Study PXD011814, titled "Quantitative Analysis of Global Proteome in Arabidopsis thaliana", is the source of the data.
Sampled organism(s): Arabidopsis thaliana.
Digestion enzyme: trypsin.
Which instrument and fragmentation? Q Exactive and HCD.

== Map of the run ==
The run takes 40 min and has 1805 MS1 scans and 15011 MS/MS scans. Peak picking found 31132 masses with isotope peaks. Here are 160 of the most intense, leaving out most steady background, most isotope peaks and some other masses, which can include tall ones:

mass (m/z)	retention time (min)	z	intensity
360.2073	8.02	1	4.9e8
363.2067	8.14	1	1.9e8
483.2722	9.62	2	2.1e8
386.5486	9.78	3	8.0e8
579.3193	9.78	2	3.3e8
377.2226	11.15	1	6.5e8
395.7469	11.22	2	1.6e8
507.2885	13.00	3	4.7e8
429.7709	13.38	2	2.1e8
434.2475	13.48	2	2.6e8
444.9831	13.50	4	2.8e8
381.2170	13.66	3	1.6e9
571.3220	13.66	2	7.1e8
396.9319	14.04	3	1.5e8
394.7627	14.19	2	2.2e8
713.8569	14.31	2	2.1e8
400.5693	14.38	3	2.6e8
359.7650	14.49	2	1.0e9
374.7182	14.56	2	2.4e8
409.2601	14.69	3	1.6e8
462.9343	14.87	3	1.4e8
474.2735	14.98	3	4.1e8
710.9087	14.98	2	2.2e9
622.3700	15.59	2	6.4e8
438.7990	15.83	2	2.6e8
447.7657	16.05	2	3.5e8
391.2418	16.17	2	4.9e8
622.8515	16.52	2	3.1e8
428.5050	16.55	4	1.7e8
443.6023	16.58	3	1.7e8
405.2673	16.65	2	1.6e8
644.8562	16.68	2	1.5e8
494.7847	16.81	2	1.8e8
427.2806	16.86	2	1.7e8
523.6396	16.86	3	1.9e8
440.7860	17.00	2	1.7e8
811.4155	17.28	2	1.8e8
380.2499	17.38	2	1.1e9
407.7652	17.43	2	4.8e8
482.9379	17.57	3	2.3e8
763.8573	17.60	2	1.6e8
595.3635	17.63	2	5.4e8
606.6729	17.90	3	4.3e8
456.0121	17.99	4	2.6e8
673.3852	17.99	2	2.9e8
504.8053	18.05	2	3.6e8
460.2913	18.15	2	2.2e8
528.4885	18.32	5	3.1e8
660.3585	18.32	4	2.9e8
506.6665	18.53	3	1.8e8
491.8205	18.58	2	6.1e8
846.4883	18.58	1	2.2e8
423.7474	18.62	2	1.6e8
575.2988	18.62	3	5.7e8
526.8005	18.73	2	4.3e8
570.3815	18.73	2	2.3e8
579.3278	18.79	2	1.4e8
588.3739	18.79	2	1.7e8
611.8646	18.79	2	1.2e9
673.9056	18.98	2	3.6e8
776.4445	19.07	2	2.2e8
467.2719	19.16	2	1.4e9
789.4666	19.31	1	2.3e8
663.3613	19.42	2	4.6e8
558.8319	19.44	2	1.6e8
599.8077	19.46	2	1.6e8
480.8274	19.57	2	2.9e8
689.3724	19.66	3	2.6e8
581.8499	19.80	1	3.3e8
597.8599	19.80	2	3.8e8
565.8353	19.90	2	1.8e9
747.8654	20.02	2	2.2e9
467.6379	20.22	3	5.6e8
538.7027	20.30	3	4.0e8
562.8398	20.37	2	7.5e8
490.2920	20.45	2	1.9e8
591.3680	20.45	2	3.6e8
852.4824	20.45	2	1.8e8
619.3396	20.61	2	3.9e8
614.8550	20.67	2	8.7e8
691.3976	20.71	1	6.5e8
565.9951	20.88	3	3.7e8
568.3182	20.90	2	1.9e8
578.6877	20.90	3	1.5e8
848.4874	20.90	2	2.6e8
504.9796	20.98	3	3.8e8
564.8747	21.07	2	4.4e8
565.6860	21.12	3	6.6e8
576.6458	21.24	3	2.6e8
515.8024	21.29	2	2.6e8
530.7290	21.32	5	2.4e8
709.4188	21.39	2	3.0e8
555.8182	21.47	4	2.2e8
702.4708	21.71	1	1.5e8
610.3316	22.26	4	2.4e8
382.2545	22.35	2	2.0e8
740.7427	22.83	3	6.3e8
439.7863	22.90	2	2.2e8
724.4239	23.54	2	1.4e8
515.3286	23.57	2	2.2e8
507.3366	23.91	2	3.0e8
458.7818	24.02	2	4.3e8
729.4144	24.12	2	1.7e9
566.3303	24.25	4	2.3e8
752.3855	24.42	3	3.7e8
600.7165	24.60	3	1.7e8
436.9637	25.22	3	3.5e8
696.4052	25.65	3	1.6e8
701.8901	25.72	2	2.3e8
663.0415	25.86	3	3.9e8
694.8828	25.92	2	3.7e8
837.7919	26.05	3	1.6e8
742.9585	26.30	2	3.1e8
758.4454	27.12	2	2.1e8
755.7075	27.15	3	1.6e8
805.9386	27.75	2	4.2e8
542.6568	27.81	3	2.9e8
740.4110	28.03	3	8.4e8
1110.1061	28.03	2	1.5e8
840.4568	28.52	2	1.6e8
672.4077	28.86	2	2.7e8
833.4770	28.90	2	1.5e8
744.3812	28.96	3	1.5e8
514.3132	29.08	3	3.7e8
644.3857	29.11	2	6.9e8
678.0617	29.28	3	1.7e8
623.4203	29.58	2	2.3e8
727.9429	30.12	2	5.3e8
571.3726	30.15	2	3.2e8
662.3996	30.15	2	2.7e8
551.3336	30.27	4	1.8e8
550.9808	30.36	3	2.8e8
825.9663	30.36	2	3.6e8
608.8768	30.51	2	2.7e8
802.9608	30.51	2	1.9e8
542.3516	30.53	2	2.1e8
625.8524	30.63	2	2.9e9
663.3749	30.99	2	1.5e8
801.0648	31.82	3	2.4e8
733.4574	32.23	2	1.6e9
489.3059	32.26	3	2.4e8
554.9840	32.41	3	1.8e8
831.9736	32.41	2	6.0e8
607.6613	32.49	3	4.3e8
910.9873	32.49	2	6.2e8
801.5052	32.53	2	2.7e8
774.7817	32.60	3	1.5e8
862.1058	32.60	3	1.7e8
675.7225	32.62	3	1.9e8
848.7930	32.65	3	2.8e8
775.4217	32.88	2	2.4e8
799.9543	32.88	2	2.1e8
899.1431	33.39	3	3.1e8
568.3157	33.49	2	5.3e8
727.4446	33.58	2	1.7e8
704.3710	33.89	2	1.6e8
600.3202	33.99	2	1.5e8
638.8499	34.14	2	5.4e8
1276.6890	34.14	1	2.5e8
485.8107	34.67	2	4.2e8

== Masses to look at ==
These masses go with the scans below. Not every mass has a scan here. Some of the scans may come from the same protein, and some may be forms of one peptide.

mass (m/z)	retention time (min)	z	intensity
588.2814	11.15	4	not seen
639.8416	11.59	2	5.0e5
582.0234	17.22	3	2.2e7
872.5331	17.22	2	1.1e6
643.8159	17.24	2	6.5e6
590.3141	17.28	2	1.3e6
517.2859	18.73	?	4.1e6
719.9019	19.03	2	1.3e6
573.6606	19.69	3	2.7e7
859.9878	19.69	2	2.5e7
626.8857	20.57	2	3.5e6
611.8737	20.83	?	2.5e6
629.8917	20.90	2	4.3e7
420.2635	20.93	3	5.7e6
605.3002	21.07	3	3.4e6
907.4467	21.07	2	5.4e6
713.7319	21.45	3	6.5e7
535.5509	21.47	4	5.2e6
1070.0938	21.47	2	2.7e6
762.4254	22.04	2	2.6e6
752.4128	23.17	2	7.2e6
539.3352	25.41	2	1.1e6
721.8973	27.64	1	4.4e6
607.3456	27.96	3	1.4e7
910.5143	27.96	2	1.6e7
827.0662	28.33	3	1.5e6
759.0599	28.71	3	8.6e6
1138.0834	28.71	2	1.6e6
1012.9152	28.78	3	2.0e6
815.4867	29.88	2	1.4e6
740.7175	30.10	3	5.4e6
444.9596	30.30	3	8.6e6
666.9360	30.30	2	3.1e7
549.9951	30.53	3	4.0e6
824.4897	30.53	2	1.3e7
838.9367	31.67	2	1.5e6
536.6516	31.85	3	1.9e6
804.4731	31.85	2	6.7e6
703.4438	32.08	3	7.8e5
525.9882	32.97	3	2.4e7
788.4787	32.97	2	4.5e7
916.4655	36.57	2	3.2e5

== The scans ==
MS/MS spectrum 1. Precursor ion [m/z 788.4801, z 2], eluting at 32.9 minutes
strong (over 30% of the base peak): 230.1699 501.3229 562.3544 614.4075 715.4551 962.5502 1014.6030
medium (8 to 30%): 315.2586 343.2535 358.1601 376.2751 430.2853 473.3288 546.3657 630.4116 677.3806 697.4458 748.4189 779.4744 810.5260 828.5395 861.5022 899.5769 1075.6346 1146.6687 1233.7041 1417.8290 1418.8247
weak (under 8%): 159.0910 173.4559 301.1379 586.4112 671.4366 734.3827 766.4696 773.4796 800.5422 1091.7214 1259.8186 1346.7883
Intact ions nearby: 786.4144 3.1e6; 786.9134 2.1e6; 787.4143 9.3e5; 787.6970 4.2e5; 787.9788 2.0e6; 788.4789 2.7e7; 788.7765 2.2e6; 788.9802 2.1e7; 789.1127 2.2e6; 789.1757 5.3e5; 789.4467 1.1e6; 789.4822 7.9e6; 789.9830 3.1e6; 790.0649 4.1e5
Likeliest peptide: [TMT6plex]-LSAITIADWK[TMT6plex]
Posterior probability: 99%
Assignments:
159.0910 → imm W
230.1699 → intact tag
315.2586 → a1+
343.2535 → b1+
376.2751 → y1+
430.2853 → b2+
473.3288 → a3+
501.3229 → b3+
562.3544 → y2+
586.4112 → a4+
614.4075 → b4+
677.3806 → y3+
697.4458 → b5-H2O+
715.4551 → b5+
748.4189 → y4+
779.4744 → parent-H2O++
800.5422 → a6+
810.5260 → b6-H2O+
828.5395 → b6+
861.5022 → y5+
899.5769 → b7+
962.5502 → y6+
1014.6030 → b8+
1075.6346 → y7+
1146.6687 → y8+
1233.7041 → y9+

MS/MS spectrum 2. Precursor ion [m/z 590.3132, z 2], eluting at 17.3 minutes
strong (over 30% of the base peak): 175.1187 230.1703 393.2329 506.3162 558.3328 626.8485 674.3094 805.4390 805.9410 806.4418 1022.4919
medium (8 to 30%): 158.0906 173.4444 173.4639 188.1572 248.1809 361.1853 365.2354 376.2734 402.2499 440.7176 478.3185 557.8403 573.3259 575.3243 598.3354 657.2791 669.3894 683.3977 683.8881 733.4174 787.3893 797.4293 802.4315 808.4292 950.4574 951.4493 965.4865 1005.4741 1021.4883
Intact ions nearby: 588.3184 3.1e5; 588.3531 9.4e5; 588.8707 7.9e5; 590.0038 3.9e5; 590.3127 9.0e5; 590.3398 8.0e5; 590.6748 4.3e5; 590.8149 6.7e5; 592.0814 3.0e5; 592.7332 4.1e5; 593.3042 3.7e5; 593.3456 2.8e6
Likeliest peptide: [TMT6plex]-YIPSEGER
Posterior probability: 98%
Assignments:
158.0906 → y1-NH3+
175.1187 → y1+
230.1703 → intact tag
361.1853 → y3+
365.2354 → a1+
393.2329 → b1+
478.3185 → a2+
506.3162 → b2+
657.2791 → y6-NH3+
674.3094 → y6+
787.3893 → y7+

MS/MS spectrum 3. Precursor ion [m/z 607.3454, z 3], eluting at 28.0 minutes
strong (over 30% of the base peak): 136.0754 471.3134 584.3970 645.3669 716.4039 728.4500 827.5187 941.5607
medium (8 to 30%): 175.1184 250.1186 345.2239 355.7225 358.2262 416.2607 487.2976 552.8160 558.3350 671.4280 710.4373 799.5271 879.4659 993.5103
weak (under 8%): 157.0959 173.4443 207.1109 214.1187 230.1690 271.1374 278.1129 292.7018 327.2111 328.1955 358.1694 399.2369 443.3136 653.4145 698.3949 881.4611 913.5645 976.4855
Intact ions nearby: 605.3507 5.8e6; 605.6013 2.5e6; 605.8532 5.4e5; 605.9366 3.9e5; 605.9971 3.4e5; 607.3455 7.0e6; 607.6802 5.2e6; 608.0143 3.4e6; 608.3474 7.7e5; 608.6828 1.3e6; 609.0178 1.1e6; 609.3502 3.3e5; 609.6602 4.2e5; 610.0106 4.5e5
Likeliest peptide: [TMT6plex]-QILSGVNYASAAAGIR
Posterior probability: 99%
Assignments:
136.0754 → imm Y
157.0959 → GV internal
175.1184 → y1+
214.1187 → VN internal
230.1690 → intact tag
250.1186 → NY-CO internal
271.1374 → GVN internal
278.1129 → NY internal
327.2111 → y3-H2O+
328.1955 → y3-NH3+
345.2239 → y3+
358.1694 → SGVN internal
358.2262 → b1+
399.2369 → y4-NH3+
416.2607 → y4+
443.3136 → a2+
471.3134 → b2+
487.2976 → y5+
558.3350 → y6+
584.3970 → b3+
645.3669 → y7+
653.4145 → b4-H2O+
671.4280 → b4+
698.3949 → y8-H2O+
710.4373 → b5-H2O+
716.4039 → y8+
728.4500 → b5+
799.5271 → a6+
827.5187 → b6+
879.4659 → y9+
913.5645 → a7+
941.5607 → b7+
976.4855 → y10-NH3+
993.5103 → y10+

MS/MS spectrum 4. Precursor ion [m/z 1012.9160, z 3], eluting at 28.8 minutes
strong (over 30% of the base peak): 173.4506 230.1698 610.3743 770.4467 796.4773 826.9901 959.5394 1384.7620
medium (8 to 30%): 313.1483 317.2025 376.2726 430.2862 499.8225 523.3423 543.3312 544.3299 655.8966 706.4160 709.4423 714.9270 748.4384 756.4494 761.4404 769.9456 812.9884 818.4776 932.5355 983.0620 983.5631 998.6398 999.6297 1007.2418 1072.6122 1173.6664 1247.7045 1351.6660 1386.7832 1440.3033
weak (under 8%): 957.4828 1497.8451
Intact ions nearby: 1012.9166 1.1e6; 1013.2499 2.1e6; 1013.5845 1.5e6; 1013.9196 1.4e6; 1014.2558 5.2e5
Likeliest peptide: [TMT6plex]-SLNPK[TMT6plex]PNTTQLPNTLYSVSFK[TMT6plex]
Posterior probability: 99%
Assignments:
230.1698 → intact tag
313.1483 → PNT internal
317.2025 → b1+
376.2726 → y1+
430.2862 → b2+
499.8225 → b5++
523.3423 → y2+
544.3299 → b3+
610.3743 → y3+
655.8966 → b8++
706.4160 → b9++
709.4423 → y4+
761.4404 → b10-H2O++
770.4467 → b10++
796.4773 → y5+
818.4776 → b11-NH3++
826.9901 → b11++
932.5355 → b13++
959.5394 → y6+
983.0620 → b14++
983.5631 → b14++ iso1
998.6398 → b5+
1007.2418 → parent-NH3+++
1072.6122 → y7+
1173.6664 → y8+
1384.7620 → y10+
1497.8451 → y11+

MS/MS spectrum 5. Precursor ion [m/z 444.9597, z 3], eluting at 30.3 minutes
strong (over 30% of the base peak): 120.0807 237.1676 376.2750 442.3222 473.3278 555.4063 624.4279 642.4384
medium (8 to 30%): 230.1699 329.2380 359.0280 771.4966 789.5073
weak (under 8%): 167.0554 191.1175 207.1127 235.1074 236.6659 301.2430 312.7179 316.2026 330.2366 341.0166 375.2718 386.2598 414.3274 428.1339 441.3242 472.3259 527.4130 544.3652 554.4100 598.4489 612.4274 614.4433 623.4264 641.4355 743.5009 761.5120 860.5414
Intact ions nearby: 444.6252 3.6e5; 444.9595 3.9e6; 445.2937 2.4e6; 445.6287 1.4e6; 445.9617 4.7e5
Likeliest peptide: [TMT6plex]-VILSFAPK[TMT6plex]
Posterior probability: 99%
Assignments:
120.0807 → imm F
207.1127 → SF-CO internal
230.1699 → intact tag
235.1074 → SF internal
237.1676 → y2++
301.2430 → a1+
329.2380 → b1+
376.2750 → y1+
414.3274 → a2+
442.3222 → b2+
473.3278 → y2+
527.4130 → a3+
544.3652 → y3+
555.4063 → b3+
614.4433 → a4+
624.4279 → b4-H2O+
642.4384 → b4+
761.5120 → a5+
771.4966 → b5-H2O+
789.5073 → b5+
860.5414 → b6+

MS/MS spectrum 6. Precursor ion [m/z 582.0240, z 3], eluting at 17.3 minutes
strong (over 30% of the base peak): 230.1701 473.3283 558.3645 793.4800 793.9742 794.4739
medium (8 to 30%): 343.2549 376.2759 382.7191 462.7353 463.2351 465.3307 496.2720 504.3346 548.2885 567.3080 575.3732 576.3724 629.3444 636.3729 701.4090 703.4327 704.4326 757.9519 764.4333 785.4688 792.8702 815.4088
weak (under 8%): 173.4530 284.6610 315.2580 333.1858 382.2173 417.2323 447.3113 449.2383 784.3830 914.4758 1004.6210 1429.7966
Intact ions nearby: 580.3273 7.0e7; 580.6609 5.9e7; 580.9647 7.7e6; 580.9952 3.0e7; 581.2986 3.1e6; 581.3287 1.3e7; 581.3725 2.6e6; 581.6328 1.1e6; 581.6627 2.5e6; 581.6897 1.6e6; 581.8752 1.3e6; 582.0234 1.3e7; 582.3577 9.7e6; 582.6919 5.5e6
Likeliest peptide: [TMT6plex]-LGGGDGEVK[TMT6plex]PK[TMT6plex]
Posterior probability: 99%
Assignments:
230.1701 → intact tag
315.2580 → a1+
343.2549 → b1+
376.2759 → y1+
465.3307 → y4++
473.3283 → y2+
558.3645 → y6++
629.3444 → b5+
636.3729 → b9++
701.4090 → y10++
815.4088 → b7+
914.4758 → b8+

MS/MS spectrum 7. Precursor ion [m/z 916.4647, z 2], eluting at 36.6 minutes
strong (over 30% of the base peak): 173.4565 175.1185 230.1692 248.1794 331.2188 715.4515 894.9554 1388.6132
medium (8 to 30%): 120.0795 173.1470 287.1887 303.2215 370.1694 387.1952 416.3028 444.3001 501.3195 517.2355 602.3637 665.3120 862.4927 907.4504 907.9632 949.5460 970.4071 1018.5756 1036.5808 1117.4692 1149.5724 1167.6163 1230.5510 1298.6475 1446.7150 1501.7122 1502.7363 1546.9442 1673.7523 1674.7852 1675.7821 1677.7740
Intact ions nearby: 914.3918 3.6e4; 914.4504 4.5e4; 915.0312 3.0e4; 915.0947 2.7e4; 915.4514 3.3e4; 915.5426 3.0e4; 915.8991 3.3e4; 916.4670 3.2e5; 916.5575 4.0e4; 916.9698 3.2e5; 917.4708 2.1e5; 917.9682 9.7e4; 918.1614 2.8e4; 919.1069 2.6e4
Likeliest peptide: [TMT6plex]-TLGTLFSSMMFPDR
Posterior probability: 99%
Assignments:
120.0795 → imm F
175.1185 → y1+
230.1692 → intact tag
303.2215 → a1+
331.2188 → b1+
370.1694 → y3-NH3+
387.1952 → y3+
416.3028 → a2+
444.3001 → b2+
501.3195 → b3+
517.2355 → y4-NH3+
602.3637 → b4+
665.3120 → y5+
715.4515 → b5+
907.4504 → parent-H2O++
907.9632 → parent-NH3++
949.5460 → b7+
970.4071 → y8+
1018.5756 → b8-H2O+
1036.5808 → b8+
1117.4692 → y9+
1167.6163 → b9+
1230.5510 → y10+
1298.6475 → b10+
1388.6132 → y12+
1501.7122 → y13+

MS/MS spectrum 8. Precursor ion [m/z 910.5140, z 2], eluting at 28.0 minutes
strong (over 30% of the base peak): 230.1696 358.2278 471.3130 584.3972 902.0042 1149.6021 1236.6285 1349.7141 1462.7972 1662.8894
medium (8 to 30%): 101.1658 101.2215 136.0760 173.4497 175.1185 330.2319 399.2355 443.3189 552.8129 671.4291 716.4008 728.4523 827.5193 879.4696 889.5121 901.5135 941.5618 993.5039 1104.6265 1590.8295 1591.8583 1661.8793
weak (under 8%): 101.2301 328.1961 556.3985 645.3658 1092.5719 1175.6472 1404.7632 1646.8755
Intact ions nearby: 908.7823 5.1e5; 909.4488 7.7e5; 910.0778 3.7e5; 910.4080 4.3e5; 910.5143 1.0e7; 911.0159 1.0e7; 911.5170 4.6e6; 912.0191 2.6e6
The same neutral mass as scan 3, in a different charge state and at about the same time. Recurring here: that scan's b5+, b6+, b7+, y1+, y7+, y8+, y9+ and y10+.
Likeliest peptide: [TMT6plex]-QILSGVNYASAAAGIR
Posterior probability: 99%
Assignments:
136.0760 → imm Y
175.1185 → y1+
230.1696 → intact tag
328.1961 → y3-NH3+
330.2319 → a1+
358.2278 → b1+
399.2355 → y4-NH3+
443.3189 → a2+
471.3130 → b2+
556.3985 → a3+
584.3972 → b3+
645.3658 → y7+
671.4291 → b4+
716.4008 → y8+
728.4523 → b5+
827.5193 → b6+
879.4696 → y9+
901.5135 → parent-H2O++
902.0042 → parent-NH3++
941.5618 → b7+
993.5039 → y10+
1092.5719 → y11+
1104.6265 → b8+
1149.6021 → y12+
1175.6472 → b9+
1236.6285 → y13+
1349.7141 → y14+
1404.7632 → b12+
1462.7972 → y15+

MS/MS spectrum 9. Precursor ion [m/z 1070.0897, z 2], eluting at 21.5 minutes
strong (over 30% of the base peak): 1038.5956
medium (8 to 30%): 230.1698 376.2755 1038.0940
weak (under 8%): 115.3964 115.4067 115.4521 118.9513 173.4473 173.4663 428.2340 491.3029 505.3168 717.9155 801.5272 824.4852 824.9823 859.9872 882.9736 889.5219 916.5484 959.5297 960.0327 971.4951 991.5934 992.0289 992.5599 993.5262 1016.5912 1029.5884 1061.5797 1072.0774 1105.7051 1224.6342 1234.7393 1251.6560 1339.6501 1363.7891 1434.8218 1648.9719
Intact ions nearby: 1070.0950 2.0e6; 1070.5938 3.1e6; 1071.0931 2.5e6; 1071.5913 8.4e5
Likeliest peptide: [TMT6plex]-M[Oxidation]DLTAEELK[TMT6plex]EEK[TMT6plex]
Posterior probability: 90%
Assignments:
230.1698 → intact tag
376.2755 → y1+
428.2340 → b2-CH4SO+
505.3168 → y2+
824.4852 → y10++
971.4951 → b7-CH4SO+
1038.0940 → parent-CH4SO++
1061.5797 → parent-NH3++

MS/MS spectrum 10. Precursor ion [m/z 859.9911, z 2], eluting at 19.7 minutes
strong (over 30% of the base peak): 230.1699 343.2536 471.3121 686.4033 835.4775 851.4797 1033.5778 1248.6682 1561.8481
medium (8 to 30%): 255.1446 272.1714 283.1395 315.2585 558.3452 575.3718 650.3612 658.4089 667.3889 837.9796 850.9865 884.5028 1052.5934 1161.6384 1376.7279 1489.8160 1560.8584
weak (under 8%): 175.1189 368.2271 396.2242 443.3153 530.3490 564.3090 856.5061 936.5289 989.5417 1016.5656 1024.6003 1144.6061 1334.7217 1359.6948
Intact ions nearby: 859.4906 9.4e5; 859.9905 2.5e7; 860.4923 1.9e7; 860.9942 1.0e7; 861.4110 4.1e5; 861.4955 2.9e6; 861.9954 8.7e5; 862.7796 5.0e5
Likeliest peptide: [TMT6plex]-LQSQPTPAPGQLPR
Posterior probability: 99%
Assignments:
175.1189 → y1+
230.1699 → intact tag
255.1446 → y2-NH3+
272.1714 → y2+
283.1395 → PGQ internal
315.2585 → a1+
343.2536 → b1+
368.2271 → y3-NH3+
396.2242 → PGQL internal
443.3153 → a2+
471.3121 → b2+
530.3490 → a3+
558.3452 → b3+
650.3612 → y6-NH3+
658.4089 → a4+
667.3889 → y6+
686.4033 → b4+
835.4775 → y8+
850.9865 → parent-H2O++
851.4797 → parent-NH3++
856.5061 → a6+
884.5028 → b6+
936.5289 → y9+
1024.6003 → a8+
1033.5778 → y10+
1052.5934 → b8+
1144.6061 → y11-NH3+
1161.6384 → y11+
1248.6682 → y12+
1334.7217 → b11+
1359.6948 → y13-NH3+
1376.7279 → y13+

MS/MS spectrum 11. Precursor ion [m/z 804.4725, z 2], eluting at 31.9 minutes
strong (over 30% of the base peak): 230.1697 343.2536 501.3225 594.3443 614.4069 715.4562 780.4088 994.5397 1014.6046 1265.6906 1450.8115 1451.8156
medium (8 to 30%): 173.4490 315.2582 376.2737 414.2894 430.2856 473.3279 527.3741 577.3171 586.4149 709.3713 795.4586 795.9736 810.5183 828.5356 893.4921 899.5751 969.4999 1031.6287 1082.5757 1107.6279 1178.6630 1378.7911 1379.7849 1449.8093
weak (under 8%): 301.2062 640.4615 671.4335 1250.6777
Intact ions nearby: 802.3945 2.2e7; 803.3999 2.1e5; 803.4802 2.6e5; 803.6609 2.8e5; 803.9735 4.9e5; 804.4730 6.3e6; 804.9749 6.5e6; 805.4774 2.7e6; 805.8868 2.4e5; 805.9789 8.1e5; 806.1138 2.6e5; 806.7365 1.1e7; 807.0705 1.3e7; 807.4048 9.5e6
Against scan 1, the neutral mass is about 31.98 Da heavier. The peaks in common include scan 1's b2+, b3+, b4+, b5+, b6+, b7+, b8+ and y1+. Moved by the same mass: scan 1's y2+ to 594.3443, y3+ to 709.3713, y4+ to 780.4088, y5+ to 893.4921, y6+ to 994.5397.
Likeliest peptide: [TMT6plex]-LSAITIADW[Dioxidation]K[TMT6plex]
Posterior probability: 90%
Assignments:
230.1697 → intact tag
315.2582 → a1+
343.2536 → b1+
376.2737 → y1+
430.2856 → b2+
473.3279 → a3+
501.3225 → b3+
577.3171 → y2-NH3+
586.4149 → a4+
594.3443 → y2+
614.4069 → b4+
709.3713 → y3+
715.4562 → b5+
780.4088 → y4+
828.5356 → b6+
893.4921 → y5+
899.5751 → b7+
994.5397 → y6+
1014.6046 → b8+
1107.6279 → y7+
1178.6630 → y8+
1265.6906 → y9+

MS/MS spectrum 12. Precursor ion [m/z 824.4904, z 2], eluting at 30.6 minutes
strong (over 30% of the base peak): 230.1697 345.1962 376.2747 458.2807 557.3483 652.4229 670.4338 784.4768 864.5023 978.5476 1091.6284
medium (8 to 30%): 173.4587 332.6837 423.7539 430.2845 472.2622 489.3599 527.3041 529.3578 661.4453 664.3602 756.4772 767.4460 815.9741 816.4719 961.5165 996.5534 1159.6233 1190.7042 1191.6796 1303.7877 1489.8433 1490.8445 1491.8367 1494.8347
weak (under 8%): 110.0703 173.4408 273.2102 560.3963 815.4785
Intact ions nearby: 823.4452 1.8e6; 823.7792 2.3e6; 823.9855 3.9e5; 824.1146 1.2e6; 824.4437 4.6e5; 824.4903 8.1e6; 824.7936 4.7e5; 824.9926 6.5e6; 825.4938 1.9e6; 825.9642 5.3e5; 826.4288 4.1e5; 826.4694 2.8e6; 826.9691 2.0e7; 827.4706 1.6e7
Likeliest peptide: [TMT6plex]-DLVLNPDYLK[TMT6plex]
Posterior probability: 99%
Assignments:
230.1697 → intact tag
345.1962 → b1+
376.2747 → y1+
423.7539 → y5-H2O++
430.2845 → a2+
458.2807 → b2+
489.3599 → y2+
529.3578 → a3+
557.3483 → b3+
652.4229 → y3+
670.4338 → b4+
756.4772 → a5+
767.4460 → y4+
784.4768 → b5+
815.4785 → parent-H2O++
815.9741 → parent-NH3++
816.4719 → parent-NH3++ iso1
864.5023 → y5+
961.5165 → y6-NH3+
978.5476 → y6+
996.5534 → b7+
1091.6284 → y7+
1159.6233 → b8+
1190.7042 → y8+
1303.7877 → y9+

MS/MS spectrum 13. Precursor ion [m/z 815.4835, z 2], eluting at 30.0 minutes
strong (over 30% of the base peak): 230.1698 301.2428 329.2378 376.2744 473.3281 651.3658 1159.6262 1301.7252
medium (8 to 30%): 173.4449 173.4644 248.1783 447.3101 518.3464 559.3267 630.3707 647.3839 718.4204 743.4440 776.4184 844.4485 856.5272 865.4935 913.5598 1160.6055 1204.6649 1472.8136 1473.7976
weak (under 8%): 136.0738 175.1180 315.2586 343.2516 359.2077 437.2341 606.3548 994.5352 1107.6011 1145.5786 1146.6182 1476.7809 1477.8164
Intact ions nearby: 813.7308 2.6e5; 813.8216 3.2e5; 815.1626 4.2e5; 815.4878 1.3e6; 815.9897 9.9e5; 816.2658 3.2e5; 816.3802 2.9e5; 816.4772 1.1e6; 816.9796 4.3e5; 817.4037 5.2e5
Likeliest peptide: [TMT6plex]-VPPLEFAEAAK[TMT6plex]
Posterior probability: 99%
Assignments:
230.1698 → intact tag
301.2428 → a1+
329.2378 → b1+
376.2744 → y1+
437.2341 → PPLE internal
447.3101 → y2+
518.3464 → y3+
647.3839 → y4+
651.3658 → y10++
718.4204 → y5+
865.4935 → y6+
994.5352 → y7+
1204.6649 → y9+
1301.7252 → y10+

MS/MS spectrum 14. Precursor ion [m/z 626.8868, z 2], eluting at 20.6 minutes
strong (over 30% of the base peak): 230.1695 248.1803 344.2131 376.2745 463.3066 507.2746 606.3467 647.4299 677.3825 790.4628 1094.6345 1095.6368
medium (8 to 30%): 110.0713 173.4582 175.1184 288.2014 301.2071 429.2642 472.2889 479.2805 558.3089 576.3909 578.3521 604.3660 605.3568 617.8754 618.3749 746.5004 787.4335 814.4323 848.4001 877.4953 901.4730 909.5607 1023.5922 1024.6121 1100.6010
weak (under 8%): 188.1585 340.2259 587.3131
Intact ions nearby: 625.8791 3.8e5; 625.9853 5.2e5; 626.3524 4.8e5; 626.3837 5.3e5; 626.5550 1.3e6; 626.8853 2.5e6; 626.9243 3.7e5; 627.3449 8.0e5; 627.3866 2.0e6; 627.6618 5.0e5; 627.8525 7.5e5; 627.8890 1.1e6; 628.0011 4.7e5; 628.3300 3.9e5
Likeliest peptide: [TMT6plex]-NYVAISK[TMT6plex]
Posterior probability: 99%
Assignments:
230.1695 → intact tag
344.2131 → b1+
376.2745 → y1+
463.3066 → y2+
479.2805 → a2+
507.2746 → b2+
576.3909 → y3+
578.3521 → a3+
606.3467 → b3+
617.8754 → parent-H2O++
618.3749 → parent-NH3++
647.4299 → y4+
677.3825 → b4+
746.5004 → y5+
790.4628 → b5+
877.4953 → b6+
909.5607 → y6+

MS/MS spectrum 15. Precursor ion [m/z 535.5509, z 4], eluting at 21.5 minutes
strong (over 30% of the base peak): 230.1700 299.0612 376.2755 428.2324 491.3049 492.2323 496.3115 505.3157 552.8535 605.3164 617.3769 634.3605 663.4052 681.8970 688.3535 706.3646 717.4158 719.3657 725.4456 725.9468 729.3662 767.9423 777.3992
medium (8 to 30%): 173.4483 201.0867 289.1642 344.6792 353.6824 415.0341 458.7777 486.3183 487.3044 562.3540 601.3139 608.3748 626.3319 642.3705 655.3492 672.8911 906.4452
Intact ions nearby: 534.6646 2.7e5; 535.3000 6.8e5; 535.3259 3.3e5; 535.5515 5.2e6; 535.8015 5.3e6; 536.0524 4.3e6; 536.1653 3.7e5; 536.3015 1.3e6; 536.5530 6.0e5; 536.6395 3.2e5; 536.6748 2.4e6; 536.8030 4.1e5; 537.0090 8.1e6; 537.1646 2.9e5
Likeliest peptide: [TMT6plex]-M[Oxidation]DLTAEELK[TMT6plex]EEK[TMT6plex]
Posterior probability: 99%
Assignments:
201.0867 → AE internal
230.1700 → intact tag
376.2755 → y1+
428.2324 → b2-CH4SO+
487.3044 → y2-H2O+
492.2323 → b2+
496.3115 → y4++
505.3157 → y2+
552.8535 → y5++
605.3164 → b3+
608.3748 → y6-H2O++
617.3769 → y6++
634.3605 → y3+
672.8911 → y7-H2O++
681.8970 → y7++
688.3535 → b4-H2O+
706.3646 → b4+
717.4158 → y8++
767.9423 → y9++
777.3992 → b5+
906.4452 → b6+

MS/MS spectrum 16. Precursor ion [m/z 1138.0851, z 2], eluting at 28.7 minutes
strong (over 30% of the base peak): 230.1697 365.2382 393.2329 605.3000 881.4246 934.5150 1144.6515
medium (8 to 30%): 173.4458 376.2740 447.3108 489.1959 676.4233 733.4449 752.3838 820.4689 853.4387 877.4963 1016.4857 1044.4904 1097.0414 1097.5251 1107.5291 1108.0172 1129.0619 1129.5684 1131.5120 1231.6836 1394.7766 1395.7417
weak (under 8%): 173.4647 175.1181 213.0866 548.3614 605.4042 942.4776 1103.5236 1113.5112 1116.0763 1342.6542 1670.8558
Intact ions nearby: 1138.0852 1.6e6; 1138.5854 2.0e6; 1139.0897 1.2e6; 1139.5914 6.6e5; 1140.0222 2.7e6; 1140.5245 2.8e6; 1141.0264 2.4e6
Likeliest peptide: [TMT6plex]-YPDFEYSPLGGSGAGTAK[TMT6plex]
Posterior probability: 99%
Assignments:
213.0866 → PD internal
230.1697 → intact tag
365.2382 → a1+
376.2740 → y1+
393.2329 → b1+
447.3108 → y2+
489.1959 → PDFE internal
548.3614 → y3+
676.4233 → y5+
733.4449 → y6+
752.3838 → b4+
820.4689 → y7+
877.4963 → y8+
881.4246 → b5+
934.5150 → y9+
1016.4857 → a6+
1044.4904 → b6+
1103.5236 → a7+
1113.5112 → b7-H2O+
1129.0619 → parent-H2O++
1129.5684 → parent-NH3++
1131.5120 → b7+
1144.6515 → y11+
1231.6836 → y12+
1670.8558 → y15+

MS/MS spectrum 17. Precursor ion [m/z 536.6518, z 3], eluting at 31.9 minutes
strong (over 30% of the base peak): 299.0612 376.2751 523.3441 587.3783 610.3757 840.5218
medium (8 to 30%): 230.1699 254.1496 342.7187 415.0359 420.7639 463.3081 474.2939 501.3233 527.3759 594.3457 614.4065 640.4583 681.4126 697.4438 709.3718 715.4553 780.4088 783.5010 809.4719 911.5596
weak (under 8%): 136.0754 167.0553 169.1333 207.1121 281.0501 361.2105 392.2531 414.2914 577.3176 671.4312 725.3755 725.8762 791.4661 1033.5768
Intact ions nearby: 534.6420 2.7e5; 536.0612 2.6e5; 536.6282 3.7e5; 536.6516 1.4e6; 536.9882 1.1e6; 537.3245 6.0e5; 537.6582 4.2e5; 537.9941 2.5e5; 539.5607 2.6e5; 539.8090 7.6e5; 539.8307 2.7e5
The same neutral mass as scan 11, at another charge and at about the same time. The peaks in common include scan 11's b3+, b4+, b5+, y1+, y2+, y3+ and y4+.
Likeliest peptide: [TMT6plex]-LSAITIADW[Dioxidation]K[TMT6plex]
Posterior probability: 90%
Assignments:
230.1699 → intact tag
376.2751 → y1+
501.3233 → b3+
577.3176 → y2-NH3+
594.3457 → y2+
614.4065 → b4+
697.4438 → b5-H2O+
709.3718 → y3+
715.4553 → b5+
780.4088 → y4+

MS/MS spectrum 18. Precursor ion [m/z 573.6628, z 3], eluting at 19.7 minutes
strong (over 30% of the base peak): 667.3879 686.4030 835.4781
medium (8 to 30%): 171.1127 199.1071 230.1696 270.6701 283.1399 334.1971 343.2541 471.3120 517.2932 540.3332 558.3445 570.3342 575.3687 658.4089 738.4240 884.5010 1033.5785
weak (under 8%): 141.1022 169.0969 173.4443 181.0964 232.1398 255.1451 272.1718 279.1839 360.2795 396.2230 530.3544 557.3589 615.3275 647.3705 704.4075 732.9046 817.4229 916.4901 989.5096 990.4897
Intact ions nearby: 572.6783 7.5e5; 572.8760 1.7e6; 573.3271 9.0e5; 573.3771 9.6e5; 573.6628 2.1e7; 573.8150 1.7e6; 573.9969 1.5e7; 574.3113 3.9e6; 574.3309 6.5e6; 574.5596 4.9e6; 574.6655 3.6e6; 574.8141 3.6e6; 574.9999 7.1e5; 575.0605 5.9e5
Same neutral mass as scan 10, in a different charge state and at about the same time. Recurring here: scan 10's b2+, b3+, b4+, b6+, y2+, y6+, y8+ and y10+.
Likeliest peptide: [TMT6plex]-LQSQPTPAPGQLPR
Posterior probability: 99%
Assignments:
141.1022 → PA-CO internal
169.0969 → PA internal
171.1127 → PT-CO internal
181.0964 → PT-H2O internal
199.1071 → PT internal
230.1696 → intact tag
255.1451 → y2-NH3+
272.1718 → y2+
283.1399 → PGQ internal
334.1971 → y6++
343.2541 → b1+
396.2230 → PGQL internal
471.3120 → b2+
517.2932 → y10++
530.3544 → a3+
540.3332 → b3-H2O+
558.3445 → b3+
570.3342 → y5+
658.4089 → a4+
667.3879 → y6+
686.4030 → b4+
738.4240 → y7+
835.4781 → y8+
884.5010 → b6+
1033.5785 → y10+

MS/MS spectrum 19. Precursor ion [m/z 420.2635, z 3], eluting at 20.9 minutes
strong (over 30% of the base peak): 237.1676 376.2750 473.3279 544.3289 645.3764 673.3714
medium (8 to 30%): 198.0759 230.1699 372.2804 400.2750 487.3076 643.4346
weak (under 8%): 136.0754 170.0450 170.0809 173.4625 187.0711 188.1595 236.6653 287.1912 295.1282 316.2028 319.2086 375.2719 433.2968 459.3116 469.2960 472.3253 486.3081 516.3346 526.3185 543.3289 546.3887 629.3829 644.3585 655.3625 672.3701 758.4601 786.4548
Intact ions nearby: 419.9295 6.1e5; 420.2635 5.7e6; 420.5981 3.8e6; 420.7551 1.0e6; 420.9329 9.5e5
Likeliest peptide: [TMT6plex]-GISGEIPK[TMT6plex]
Posterior probability: 99%
Assignments:
187.0711 → GE internal
230.1699 → intact tag
237.1676 → y2++
287.1912 → b1+
372.2804 → a2+
376.2750 → y1+
400.2750 → b2+
459.3116 → a3+
469.2960 → b3-H2O+
473.3279 → y2+
487.3076 → b3+
516.3346 → a4+
526.3185 → b4-H2O+
544.3289 → b4+
645.3764 → a5+
655.3625 → b5-H2O+
673.3714 → b5+
758.4601 → a6+
786.4548 → b6+

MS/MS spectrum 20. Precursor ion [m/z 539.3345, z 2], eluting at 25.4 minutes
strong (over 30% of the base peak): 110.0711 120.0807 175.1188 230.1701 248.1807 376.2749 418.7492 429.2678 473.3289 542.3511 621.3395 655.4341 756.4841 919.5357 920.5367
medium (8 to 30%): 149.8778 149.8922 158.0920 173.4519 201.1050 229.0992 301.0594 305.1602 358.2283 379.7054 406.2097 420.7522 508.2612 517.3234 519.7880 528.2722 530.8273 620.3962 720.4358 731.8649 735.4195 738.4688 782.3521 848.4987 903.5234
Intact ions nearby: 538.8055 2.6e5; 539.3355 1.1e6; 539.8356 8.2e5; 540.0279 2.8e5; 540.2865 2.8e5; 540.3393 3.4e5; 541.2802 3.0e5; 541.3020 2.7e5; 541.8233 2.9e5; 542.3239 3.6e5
Likeliest peptide: [TMT6plex]-QALLTFR
Posterior probability: 80%
Next best: [TMT6plex]-QALTIFR 5%
The evidence is split between these peptides.
Assignments, taking the likeliest candidate:
120.0807 → imm F
158.0920 → y1-NH3+
175.1188 → y1+
230.1701 → intact tag
305.1602 → y2-NH3+
358.2283 → b1+
406.2097 → y3-NH3+
429.2678 → b2+
530.8273 → parent-NH3++
542.3511 → b3+
655.4341 → b4+
720.4358 → y6+
738.4688 → b5-H2O+
756.4841 → b5+

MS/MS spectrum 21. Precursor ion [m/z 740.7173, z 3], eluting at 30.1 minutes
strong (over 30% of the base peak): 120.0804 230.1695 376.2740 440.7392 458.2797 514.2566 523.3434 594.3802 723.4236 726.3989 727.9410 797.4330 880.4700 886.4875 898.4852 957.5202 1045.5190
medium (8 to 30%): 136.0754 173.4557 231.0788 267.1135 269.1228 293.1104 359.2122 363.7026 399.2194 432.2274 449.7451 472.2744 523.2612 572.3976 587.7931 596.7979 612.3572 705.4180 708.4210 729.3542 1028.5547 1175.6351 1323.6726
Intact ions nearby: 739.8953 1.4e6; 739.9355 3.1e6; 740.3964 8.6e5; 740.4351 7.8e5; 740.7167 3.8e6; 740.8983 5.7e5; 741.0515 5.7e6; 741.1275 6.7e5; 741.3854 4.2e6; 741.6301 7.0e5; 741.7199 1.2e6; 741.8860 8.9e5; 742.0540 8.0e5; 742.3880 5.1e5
Likeliest peptide: [TMT6plex]-EVPGNATM[Oxidation]FAAYEAFK[TMT6plex]
Posterior probability: 99%
Assignments:
120.0804 → imm F
136.0754 → imm Y
230.1695 → intact tag
269.1228 → PGN internal
293.1104 → YE internal
359.2122 → b1+
376.2740 → y1+
458.2797 → b2+
523.3434 → y2+
594.3802 → y3+
612.3572 → b4+
705.4180 → y4-H2O+
723.4236 → y4+
726.3989 → b5+
797.4330 → b6+
880.4700 → b7-H2O+
886.4875 → y5+
898.4852 → b7+
957.5202 → y6+
1028.5547 → y7+
1045.5190 → b8+
1175.6351 → y8+

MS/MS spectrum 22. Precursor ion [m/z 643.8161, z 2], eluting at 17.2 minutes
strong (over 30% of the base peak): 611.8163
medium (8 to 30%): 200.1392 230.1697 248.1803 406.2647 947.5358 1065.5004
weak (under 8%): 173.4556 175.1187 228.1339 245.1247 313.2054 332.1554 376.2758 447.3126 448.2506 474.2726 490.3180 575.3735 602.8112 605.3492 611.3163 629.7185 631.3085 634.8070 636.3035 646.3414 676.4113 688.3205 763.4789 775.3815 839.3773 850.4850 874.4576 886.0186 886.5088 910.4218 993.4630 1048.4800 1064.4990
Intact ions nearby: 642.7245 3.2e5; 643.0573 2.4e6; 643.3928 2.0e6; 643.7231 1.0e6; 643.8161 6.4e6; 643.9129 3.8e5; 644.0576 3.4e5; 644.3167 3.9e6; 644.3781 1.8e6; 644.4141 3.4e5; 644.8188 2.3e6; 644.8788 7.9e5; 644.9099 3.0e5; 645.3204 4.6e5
Likeliest peptide: [TMT6plex]-M[Oxidation]FGEEVSSR
Posterior probability: 90%
Assignments:
175.1187 → y1+
230.1697 → intact tag
245.1247 → y2-NH3+
332.1554 → y3-NH3+
448.2506 → y4+
611.8163 → parent-CH4SO++
634.8070 → parent-H2O++
646.3414 → b4-CH4SO+
688.3205 → y6-H2O+
775.3815 → b5-CH4SO+
839.3773 → b5+
910.4218 → y8+

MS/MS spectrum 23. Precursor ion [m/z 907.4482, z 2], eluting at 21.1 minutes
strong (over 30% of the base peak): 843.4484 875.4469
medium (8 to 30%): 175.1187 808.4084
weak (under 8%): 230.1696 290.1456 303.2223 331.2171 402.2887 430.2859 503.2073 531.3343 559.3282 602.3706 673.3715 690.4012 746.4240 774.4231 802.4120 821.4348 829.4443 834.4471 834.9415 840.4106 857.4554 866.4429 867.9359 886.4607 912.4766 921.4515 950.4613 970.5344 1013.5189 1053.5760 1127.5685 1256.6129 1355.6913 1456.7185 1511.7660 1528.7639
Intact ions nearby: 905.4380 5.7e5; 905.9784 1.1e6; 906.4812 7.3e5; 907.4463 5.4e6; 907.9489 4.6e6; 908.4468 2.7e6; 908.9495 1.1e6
Likeliest peptide: [TMT6plex]-TVENTM[Oxidation]LM[Oxidation]LTEDR
Posterior probability: 99%
Assignments:
175.1187 → y1+
230.1696 → intact tag
290.1456 → y2+
303.2223 → a1+
331.2171 → b1+
402.2887 → a2+
430.2859 → b2+
503.2073 → y4-NH3+
531.3343 → a3+
559.3282 → b3+
673.3715 → b4+
746.4240 → a5+
774.4231 → b5+
829.4443 → y7-CH4SO+
857.4554 → b6-CH4SO+
875.4469 → parent-CH4SO++
921.4515 → b6+
970.5344 → b7-CH4SO+

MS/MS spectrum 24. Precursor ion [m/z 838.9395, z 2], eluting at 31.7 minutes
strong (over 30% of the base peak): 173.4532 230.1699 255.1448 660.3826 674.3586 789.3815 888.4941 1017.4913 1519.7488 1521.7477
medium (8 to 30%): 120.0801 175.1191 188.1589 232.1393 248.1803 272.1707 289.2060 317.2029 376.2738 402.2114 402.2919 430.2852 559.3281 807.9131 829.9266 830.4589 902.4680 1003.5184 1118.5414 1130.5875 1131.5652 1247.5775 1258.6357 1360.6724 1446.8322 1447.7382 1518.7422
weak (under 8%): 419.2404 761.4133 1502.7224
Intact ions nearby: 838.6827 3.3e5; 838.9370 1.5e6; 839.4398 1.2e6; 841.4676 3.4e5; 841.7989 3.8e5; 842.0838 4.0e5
Likeliest peptide: [TMT6plex]-SIEDDLDLQFPR
Posterior probability: 99%
Assignments:
120.0801 → imm F
175.1191 → y1+
230.1699 → intact tag
255.1448 → y2-NH3+
272.1707 → y2+
289.2060 → a1+
317.2029 → b1+
402.2114 → y3-NH3+
402.2919 → a2+
419.2404 → y3+
430.2852 → b2+
559.3281 → b3+
660.3826 → y5+
674.3586 → b4+
789.3815 → b5+
829.9266 → parent-H2O++
888.4941 → y7+
902.4680 → b6+
1003.5184 → y8+
1017.4913 → b7+
1118.5414 → y9+
1130.5875 → b8+
1247.5775 → y10+
1258.6357 → b9+
1360.6724 → y11+

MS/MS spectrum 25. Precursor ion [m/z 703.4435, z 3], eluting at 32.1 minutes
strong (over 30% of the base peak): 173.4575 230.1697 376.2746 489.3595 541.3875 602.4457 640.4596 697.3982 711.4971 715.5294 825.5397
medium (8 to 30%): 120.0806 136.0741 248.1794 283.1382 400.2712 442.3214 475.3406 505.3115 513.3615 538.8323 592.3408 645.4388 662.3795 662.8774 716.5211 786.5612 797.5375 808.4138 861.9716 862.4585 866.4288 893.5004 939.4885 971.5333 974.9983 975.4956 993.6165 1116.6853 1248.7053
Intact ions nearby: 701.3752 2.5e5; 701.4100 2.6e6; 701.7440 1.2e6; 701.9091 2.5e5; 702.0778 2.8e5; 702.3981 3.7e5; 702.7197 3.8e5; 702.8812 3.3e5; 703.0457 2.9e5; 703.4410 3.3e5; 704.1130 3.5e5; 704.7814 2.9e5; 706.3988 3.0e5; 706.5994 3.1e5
Likeliest peptide: [TMT6plex]-VLVVANPANTNALILK[TMT6plex]
Posterior probability: 99%
Assignments:
230.1697 → intact tag
283.1382 → ANP internal
376.2746 → y1+
442.3214 → b2+
489.3595 → y2+
541.3875 → b3+
602.4457 → y3+
640.4596 → b4+
711.4971 → b5+
715.5294 → y4+
786.5612 → y5+
825.5397 → b6+
993.6165 → b8+

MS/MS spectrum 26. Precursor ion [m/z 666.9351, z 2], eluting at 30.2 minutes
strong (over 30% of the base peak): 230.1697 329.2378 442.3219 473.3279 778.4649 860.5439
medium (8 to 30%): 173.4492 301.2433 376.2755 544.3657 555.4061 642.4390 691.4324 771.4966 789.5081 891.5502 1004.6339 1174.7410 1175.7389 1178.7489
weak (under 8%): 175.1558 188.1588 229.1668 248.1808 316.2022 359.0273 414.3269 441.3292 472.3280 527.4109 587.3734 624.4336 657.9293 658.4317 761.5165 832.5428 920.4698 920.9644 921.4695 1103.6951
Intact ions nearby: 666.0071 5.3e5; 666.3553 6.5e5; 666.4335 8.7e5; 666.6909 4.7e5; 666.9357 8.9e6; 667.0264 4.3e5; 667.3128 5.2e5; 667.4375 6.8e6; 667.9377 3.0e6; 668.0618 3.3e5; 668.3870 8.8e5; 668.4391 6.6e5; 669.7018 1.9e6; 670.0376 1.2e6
Same neutral mass as scan 5, in a different charge state and at about the same time. Recurring here: scan 5's b2+, b3+, b4+, b5+, b6+, y1+, y2+ and y3+.
Likeliest peptide: [TMT6plex]-VILSFAPK[TMT6plex]
Posterior probability: 99%
Assignments:
230.1697 → intact tag
301.2433 → a1+
329.2378 → b1+
376.2755 → y1+
414.3269 → a2+
442.3219 → b2+
473.3279 → y2+
527.4109 → a3+
544.3657 → y3+
555.4061 → b3+
624.4336 → b4-H2O+
642.4390 → b4+
657.9293 → parent-H2O++
658.4317 → parent-H2O++ iso1
691.4324 → y4+
761.5165 → a5+
771.4966 → b5-H2O+
778.4649 → y5+
789.5081 → b5+
832.5428 → a6+
860.5439 → b6+
891.5502 → y6+
1004.6339 → y7+

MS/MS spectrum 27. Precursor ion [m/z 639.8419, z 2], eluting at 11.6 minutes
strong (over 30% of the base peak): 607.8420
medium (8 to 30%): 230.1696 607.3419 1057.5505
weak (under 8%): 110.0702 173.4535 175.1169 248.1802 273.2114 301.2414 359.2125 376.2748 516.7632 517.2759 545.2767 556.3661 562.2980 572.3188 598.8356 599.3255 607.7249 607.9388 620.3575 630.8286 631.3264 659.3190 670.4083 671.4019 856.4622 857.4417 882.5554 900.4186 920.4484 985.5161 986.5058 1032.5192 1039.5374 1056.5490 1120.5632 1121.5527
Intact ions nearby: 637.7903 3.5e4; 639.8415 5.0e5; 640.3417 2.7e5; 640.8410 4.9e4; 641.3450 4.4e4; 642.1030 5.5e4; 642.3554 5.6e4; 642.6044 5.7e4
Likeliest peptide: [TMT6plex]-EGENPM[Oxidation]K[TMT6plex]
Posterior probability: 90%
Assignments:
230.1696 → intact tag
359.2125 → b1+
376.2748 → y1+
517.2759 → a3+
545.2767 → b3+
556.3661 → y3-CH4SO+
607.8420 → parent-CH4SO++
620.3575 → y3+
631.3264 → parent-NH3++
659.3190 → b4+
670.4083 → y4-CH4SO+

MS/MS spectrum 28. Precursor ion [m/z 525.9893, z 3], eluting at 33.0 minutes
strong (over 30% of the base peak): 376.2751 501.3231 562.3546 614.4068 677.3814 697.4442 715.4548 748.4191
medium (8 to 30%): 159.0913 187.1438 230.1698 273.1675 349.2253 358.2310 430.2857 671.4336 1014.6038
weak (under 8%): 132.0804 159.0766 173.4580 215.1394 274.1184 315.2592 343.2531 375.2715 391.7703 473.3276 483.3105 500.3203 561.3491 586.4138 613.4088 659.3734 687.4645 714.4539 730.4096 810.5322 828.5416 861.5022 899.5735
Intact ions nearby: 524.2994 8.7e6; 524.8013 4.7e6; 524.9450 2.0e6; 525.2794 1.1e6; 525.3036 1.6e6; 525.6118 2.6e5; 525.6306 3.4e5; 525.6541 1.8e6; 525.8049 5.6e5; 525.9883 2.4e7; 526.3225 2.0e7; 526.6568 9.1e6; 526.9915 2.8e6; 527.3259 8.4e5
The same neutral mass as scan 1, at another charge and at about the same time. Shared peaks include that scan's b6+, b7+, b8+, y1+, y2+, y3+, y4+ and y5+.
Likeliest peptide: [TMT6plex]-LSAITIADWK[TMT6plex]
Posterior probability: 99%
Assignments:
159.0766 → SA internal
159.0913 → imm W
187.1438 → IT-CO internal
215.1394 → IT internal
230.1698 → intact tag
273.1675 → y2-NH3++
315.2592 → a1+
343.2531 → b1+
376.2751 → y1+
430.2857 → b2+
473.3276 → a3+
483.3105 → b3-H2O+
501.3231 → b3+
562.3546 → y2+
586.4138 → a4+
614.4068 → b4+
659.3734 → y3-H2O+
677.3814 → y3+
687.4645 → a5+
697.4442 → b5-H2O+
715.4548 → b5+
730.4096 → y4-H2O+
748.4191 → y4+
810.5322 → b6-H2O+
828.5416 → b6+
861.5022 → y5+
899.5735 → b7+
1014.6038 → b8+

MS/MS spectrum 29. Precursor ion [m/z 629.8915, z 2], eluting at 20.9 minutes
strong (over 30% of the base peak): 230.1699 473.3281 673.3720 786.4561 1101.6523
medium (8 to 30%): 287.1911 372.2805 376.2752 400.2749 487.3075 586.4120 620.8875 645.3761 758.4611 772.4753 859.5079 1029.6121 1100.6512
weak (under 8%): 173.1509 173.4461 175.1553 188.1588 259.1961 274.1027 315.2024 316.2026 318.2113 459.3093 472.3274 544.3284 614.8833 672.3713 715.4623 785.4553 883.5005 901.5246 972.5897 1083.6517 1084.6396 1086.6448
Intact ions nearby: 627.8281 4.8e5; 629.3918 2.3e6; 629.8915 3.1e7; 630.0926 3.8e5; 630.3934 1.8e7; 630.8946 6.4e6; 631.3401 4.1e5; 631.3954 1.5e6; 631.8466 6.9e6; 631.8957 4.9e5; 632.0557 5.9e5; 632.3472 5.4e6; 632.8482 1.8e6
Same neutral mass as scan 19, in a different charge state and at about the same time. The peaks in common include that scan's b1+, b2+, b3+, b4+, b5+, b6+, y1+ and y2+.
Likeliest peptide: [TMT6plex]-GISGEIPK[TMT6plex]
Posterior probability: 99%
Assignments:
230.1699 → intact tag
259.1961 → a1+
274.1027 → SGE internal
287.1911 → b1+
372.2805 → a2+
376.2752 → y1+
400.2749 → b2+
459.3093 → a3+
473.3281 → y2+
487.3075 → b3+
544.3284 → b4+
586.4120 → y3+
620.8875 → parent-H2O++
645.3761 → a5+
673.3720 → b5+
758.4611 → a6+
772.4753 → y5+
786.4561 → b6+
859.5079 → y6+
883.5005 → b7+
972.5897 → y7+

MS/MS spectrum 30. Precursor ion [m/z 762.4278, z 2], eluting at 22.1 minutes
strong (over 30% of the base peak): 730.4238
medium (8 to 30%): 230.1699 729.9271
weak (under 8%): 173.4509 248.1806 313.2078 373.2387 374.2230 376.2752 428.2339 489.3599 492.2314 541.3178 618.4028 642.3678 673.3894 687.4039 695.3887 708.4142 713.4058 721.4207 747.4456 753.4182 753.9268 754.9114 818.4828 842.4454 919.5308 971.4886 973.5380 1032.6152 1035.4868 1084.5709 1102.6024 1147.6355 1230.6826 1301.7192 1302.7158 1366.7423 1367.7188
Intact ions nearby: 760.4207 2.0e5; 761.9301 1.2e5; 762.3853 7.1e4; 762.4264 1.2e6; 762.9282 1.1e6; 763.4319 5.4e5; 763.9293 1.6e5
Compared with scan 15, this peptide measures about 615.33 Da lighter. Recurring here: scan 15's b2+ and y1+. Moved by the same mass, divided by the ion's charge: that scan's y7++ to 374.2230 (y4++ here).
Likeliest peptide: [TMT6plex]-M[Oxidation]DLTAEELK[TMT6plex]
Posterior probability: 90%
Assignments:
230.1699 → intact tag
374.2230 → y4++
376.2752 → y1+
428.2339 → b2-CH4SO+
489.3599 → y2+
492.2314 → b2+
541.3178 → b3-CH4SO+
618.4028 → y3+
642.3678 → b4-CH4SO+
713.4058 → b5-CH4SO+
730.4238 → y4-NH3+
747.4456 → y4+
753.4182 → parent-H2O++
753.9268 → parent-H2O++ iso1
818.4828 → y5+
842.4454 → b6-CH4SO+
919.5308 → y6+
971.4886 → b7-CH4SO+
1032.6152 → y7+
1035.4868 → b7+
1084.5709 → b8-CH4SO+
1147.6355 → y8+

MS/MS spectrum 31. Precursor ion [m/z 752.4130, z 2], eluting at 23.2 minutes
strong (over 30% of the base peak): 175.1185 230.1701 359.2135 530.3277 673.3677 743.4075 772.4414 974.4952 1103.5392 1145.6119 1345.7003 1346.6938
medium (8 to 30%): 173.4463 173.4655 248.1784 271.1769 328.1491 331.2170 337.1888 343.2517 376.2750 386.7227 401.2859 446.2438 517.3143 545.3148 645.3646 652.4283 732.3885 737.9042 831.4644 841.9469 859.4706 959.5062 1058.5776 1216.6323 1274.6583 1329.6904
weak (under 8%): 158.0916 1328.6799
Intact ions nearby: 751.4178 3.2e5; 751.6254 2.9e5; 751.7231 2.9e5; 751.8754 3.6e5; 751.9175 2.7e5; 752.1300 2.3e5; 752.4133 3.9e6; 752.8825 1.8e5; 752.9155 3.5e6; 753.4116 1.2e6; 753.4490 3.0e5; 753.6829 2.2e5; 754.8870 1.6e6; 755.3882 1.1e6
Likeliest peptide: [TMT6plex]-ESVQVSDEILR
Posterior probability: 99%
Assignments:
158.0916 → y1-NH3+
175.1185 → y1+
230.1701 → intact tag
271.1769 → y2-NH3+
331.2170 → a1+
359.2135 → b1+
401.2859 → y3+
446.2438 → b2+
517.3143 → a3+
530.3277 → y4+
545.3148 → b3+
645.3646 → y5+
673.3677 → b4+
732.3885 → y6+
743.4075 → parent-H2O++
772.4414 → b5+
831.4644 → y7+
859.4706 → b6+
959.5062 → y8+
974.4952 → b7+
1058.5776 → y9+
1103.5392 → b8+
1145.6119 → y10+
1216.6323 → b9+
1329.6904 → b10+

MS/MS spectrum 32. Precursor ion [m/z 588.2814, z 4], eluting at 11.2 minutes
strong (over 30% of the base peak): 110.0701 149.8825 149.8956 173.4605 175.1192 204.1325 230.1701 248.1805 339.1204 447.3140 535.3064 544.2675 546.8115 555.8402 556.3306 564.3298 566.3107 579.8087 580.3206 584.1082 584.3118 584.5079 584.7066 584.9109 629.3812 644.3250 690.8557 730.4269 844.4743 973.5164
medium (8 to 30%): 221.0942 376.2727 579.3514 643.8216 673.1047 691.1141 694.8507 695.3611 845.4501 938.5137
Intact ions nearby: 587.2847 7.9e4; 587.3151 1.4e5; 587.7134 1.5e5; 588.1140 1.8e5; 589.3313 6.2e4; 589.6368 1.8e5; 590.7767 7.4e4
Likeliest peptide: none found

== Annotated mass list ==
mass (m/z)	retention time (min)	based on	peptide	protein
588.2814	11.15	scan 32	unknown	-
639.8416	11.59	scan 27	[TMT6plex]-EGENPM[Oxidation]K[TMT6plex]	Transmembrane protein (Q8L8Q5)
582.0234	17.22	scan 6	[TMT6plex]-LGGGDGEVK[TMT6plex]PK[TMT6plex]	Transmembrane protein (Q8L8Q5)
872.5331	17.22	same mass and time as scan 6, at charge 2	[TMT6plex]-LGGGDGEVK[TMT6plex]PK[TMT6plex]	Transmembrane protein (Q8L8Q5)
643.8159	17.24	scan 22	[TMT6plex]-M[Oxidation]FGEEVSSR	RCCR
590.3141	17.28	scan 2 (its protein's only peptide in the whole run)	[TMT6plex]-YIPSEGER	LUP1 (or a close relative) (rests on one peptide)
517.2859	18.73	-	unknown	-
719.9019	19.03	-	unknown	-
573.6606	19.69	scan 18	[TMT6plex]-LQSQPTPAPGQLPR	BOU
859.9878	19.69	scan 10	[TMT6plex]-LQSQPTPAPGQLPR	BOU
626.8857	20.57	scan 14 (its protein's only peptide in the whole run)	[TMT6plex]-NYVAISK[TMT6plex]	MAP65-1 (rests on one peptide)
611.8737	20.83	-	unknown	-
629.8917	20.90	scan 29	[TMT6plex]-GISGEIPK[TMT6plex]	Leucine-rich repeat-containing N-terminal plant-type domain-containing protein (A0A654F948)
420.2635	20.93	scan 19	[TMT6plex]-GISGEIPK[TMT6plex]	Leucine-rich repeat-containing N-terminal plant-type domain-containing protein (A0A654F948)
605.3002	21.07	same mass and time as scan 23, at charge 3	[TMT6plex]-TVENTM[Oxidation]LM[Oxidation]LTEDR	CHLM
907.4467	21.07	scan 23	[TMT6plex]-TVENTM[Oxidation]LM[Oxidation]LTEDR	CHLM
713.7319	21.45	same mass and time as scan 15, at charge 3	[TMT6plex]-M[Oxidation]DLTAEELK[TMT6plex]EEK[TMT6plex]	MDH1 (or a close relative)
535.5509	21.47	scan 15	[TMT6plex]-M[Oxidation]DLTAEELK[TMT6plex]EEK[TMT6plex]	MDH1 (or a close relative)
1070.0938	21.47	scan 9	[TMT6plex]-M[Oxidation]DLTAEELK[TMT6plex]EEK[TMT6plex]	MDH1 (or a close relative)
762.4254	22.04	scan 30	[TMT6plex]-M[Oxidation]DLTAEELK[TMT6plex]	MDH1 (or a close relative)
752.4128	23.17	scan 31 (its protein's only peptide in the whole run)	[TMT6plex]-ESVQVSDEILR	EIF(ISO)4G2 (rests on one peptide)
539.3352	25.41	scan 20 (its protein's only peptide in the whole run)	[TMT6plex]-QALLTFR (uncertain)	Disease resistance family protein / LRR family protein (O64757), if the peptide is right (rests on one peptide)
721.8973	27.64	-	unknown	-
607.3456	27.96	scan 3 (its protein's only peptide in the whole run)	[TMT6plex]-QILSGVNYASAAAGIR	At1g29670 (rests on one peptide)
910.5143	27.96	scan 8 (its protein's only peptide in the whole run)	[TMT6plex]-QILSGVNYASAAAGIR	At1g29670 (rests on one peptide)
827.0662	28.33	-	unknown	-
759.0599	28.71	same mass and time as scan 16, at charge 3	[TMT6plex]-YPDFEYSPLGGSGAGTAK[TMT6plex]	Uncharacterized protein (A0A654GDA3)
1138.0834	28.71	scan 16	[TMT6plex]-YPDFEYSPLGGSGAGTAK[TMT6plex]	Uncharacterized protein (A0A654GDA3)
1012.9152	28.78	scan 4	[TMT6plex]-SLNPK[TMT6plex]PNTTQLPNTLYSVSFK[TMT6plex]	Uncharacterized protein (A0A654GDA3)
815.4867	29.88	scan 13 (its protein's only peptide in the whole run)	[TMT6plex]-VPPLEFAEAAK[TMT6plex]	PME32 (rests on one peptide)
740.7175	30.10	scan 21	[TMT6plex]-EVPGNATM[Oxidation]FAAYEAFK[TMT6plex]	BOU
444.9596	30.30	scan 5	[TMT6plex]-VILSFAPK[TMT6plex]	CHLM
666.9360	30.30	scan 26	[TMT6plex]-VILSFAPK[TMT6plex]	CHLM
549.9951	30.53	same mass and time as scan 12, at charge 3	[TMT6plex]-DLVLNPDYLK[TMT6plex]	RCCR
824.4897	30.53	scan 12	[TMT6plex]-DLVLNPDYLK[TMT6plex]	RCCR
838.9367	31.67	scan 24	[TMT6plex]-SIEDDLDLQFPR	RCCR
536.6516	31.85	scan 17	[TMT6plex]-LSAITIADW[Dioxidation]K[TMT6plex]	Leucine-rich repeat-containing N-terminal plant-type domain-containing protein (A0A654F948)
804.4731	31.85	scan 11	[TMT6plex]-LSAITIADW[Dioxidation]K[TMT6plex]	Leucine-rich repeat-containing N-terminal plant-type domain-containing protein (A0A654F948)
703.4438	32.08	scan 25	[TMT6plex]-VLVVANPANTNALILK[TMT6plex]	MDH1 (or a close relative)
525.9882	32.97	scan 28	[TMT6plex]-LSAITIADWK[TMT6plex]	Leucine-rich repeat-containing N-terminal plant-type domain-containing protein (A0A654F948)
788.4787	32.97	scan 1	[TMT6plex]-LSAITIADWK[TMT6plex]	Leucine-rich repeat-containing N-terminal plant-type domain-containing protein (A0A654F948)
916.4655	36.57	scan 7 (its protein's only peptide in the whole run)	[TMT6plex]-TLGTLFSSMMFPDR	PPOX2 (rests on one peptide)

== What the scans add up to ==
- Scans 1, 11, 17, 19, 28 and 29: 2 peptides of Leucine-rich repeat-containing N-terminal plant-type domain-containing protein (AN1_LOCUS13511, A0A654F948). These scans cover residues 104-121 of its 365 residues.
- Scans 4 and 16: 2 peptides of Uncharacterized protein (At5g62140, A0A654GDA3). These scans cover residues 37-57 and 69-86 of its 241 residues.
- Scans 5, 23 and 26: 2 peptides of Magnesium protoporphyrin IX methyltransferase, chloroplastic (CHLM, Q9SW18). These scans cover residues 129-141 and 242-249 of its 312 residues.
- Scans 6 and 27: 2 peptides of Transmembrane protein (Q8L8Q5). These scans cover residues 54-64 and 87-93 of its 125 residues.
- Scans 9, 15, 25 and 30: 3 peptides of Malate dehydrogenase 1, cytoplasmic (MDH1, P93819). These scans cover residues 127-142 and 313-324 of its 332 residues. Each could also come from a close relative.
- Scans 10, 18 and 21: 2 peptides of Mitochondrial carnitine/acylcarnitine carrier-like protein (BOU, Q93XM7). These scans cover residues 32-45 and 184-199 of its 300 residues.
- Scans 12, 22 and 24: 3 peptides of Red chlorophyll catabolite reductase, chloroplastic (RCCR, Q8LDU4). These scans cover residues 174-183 and 287-307 of its 319 residues.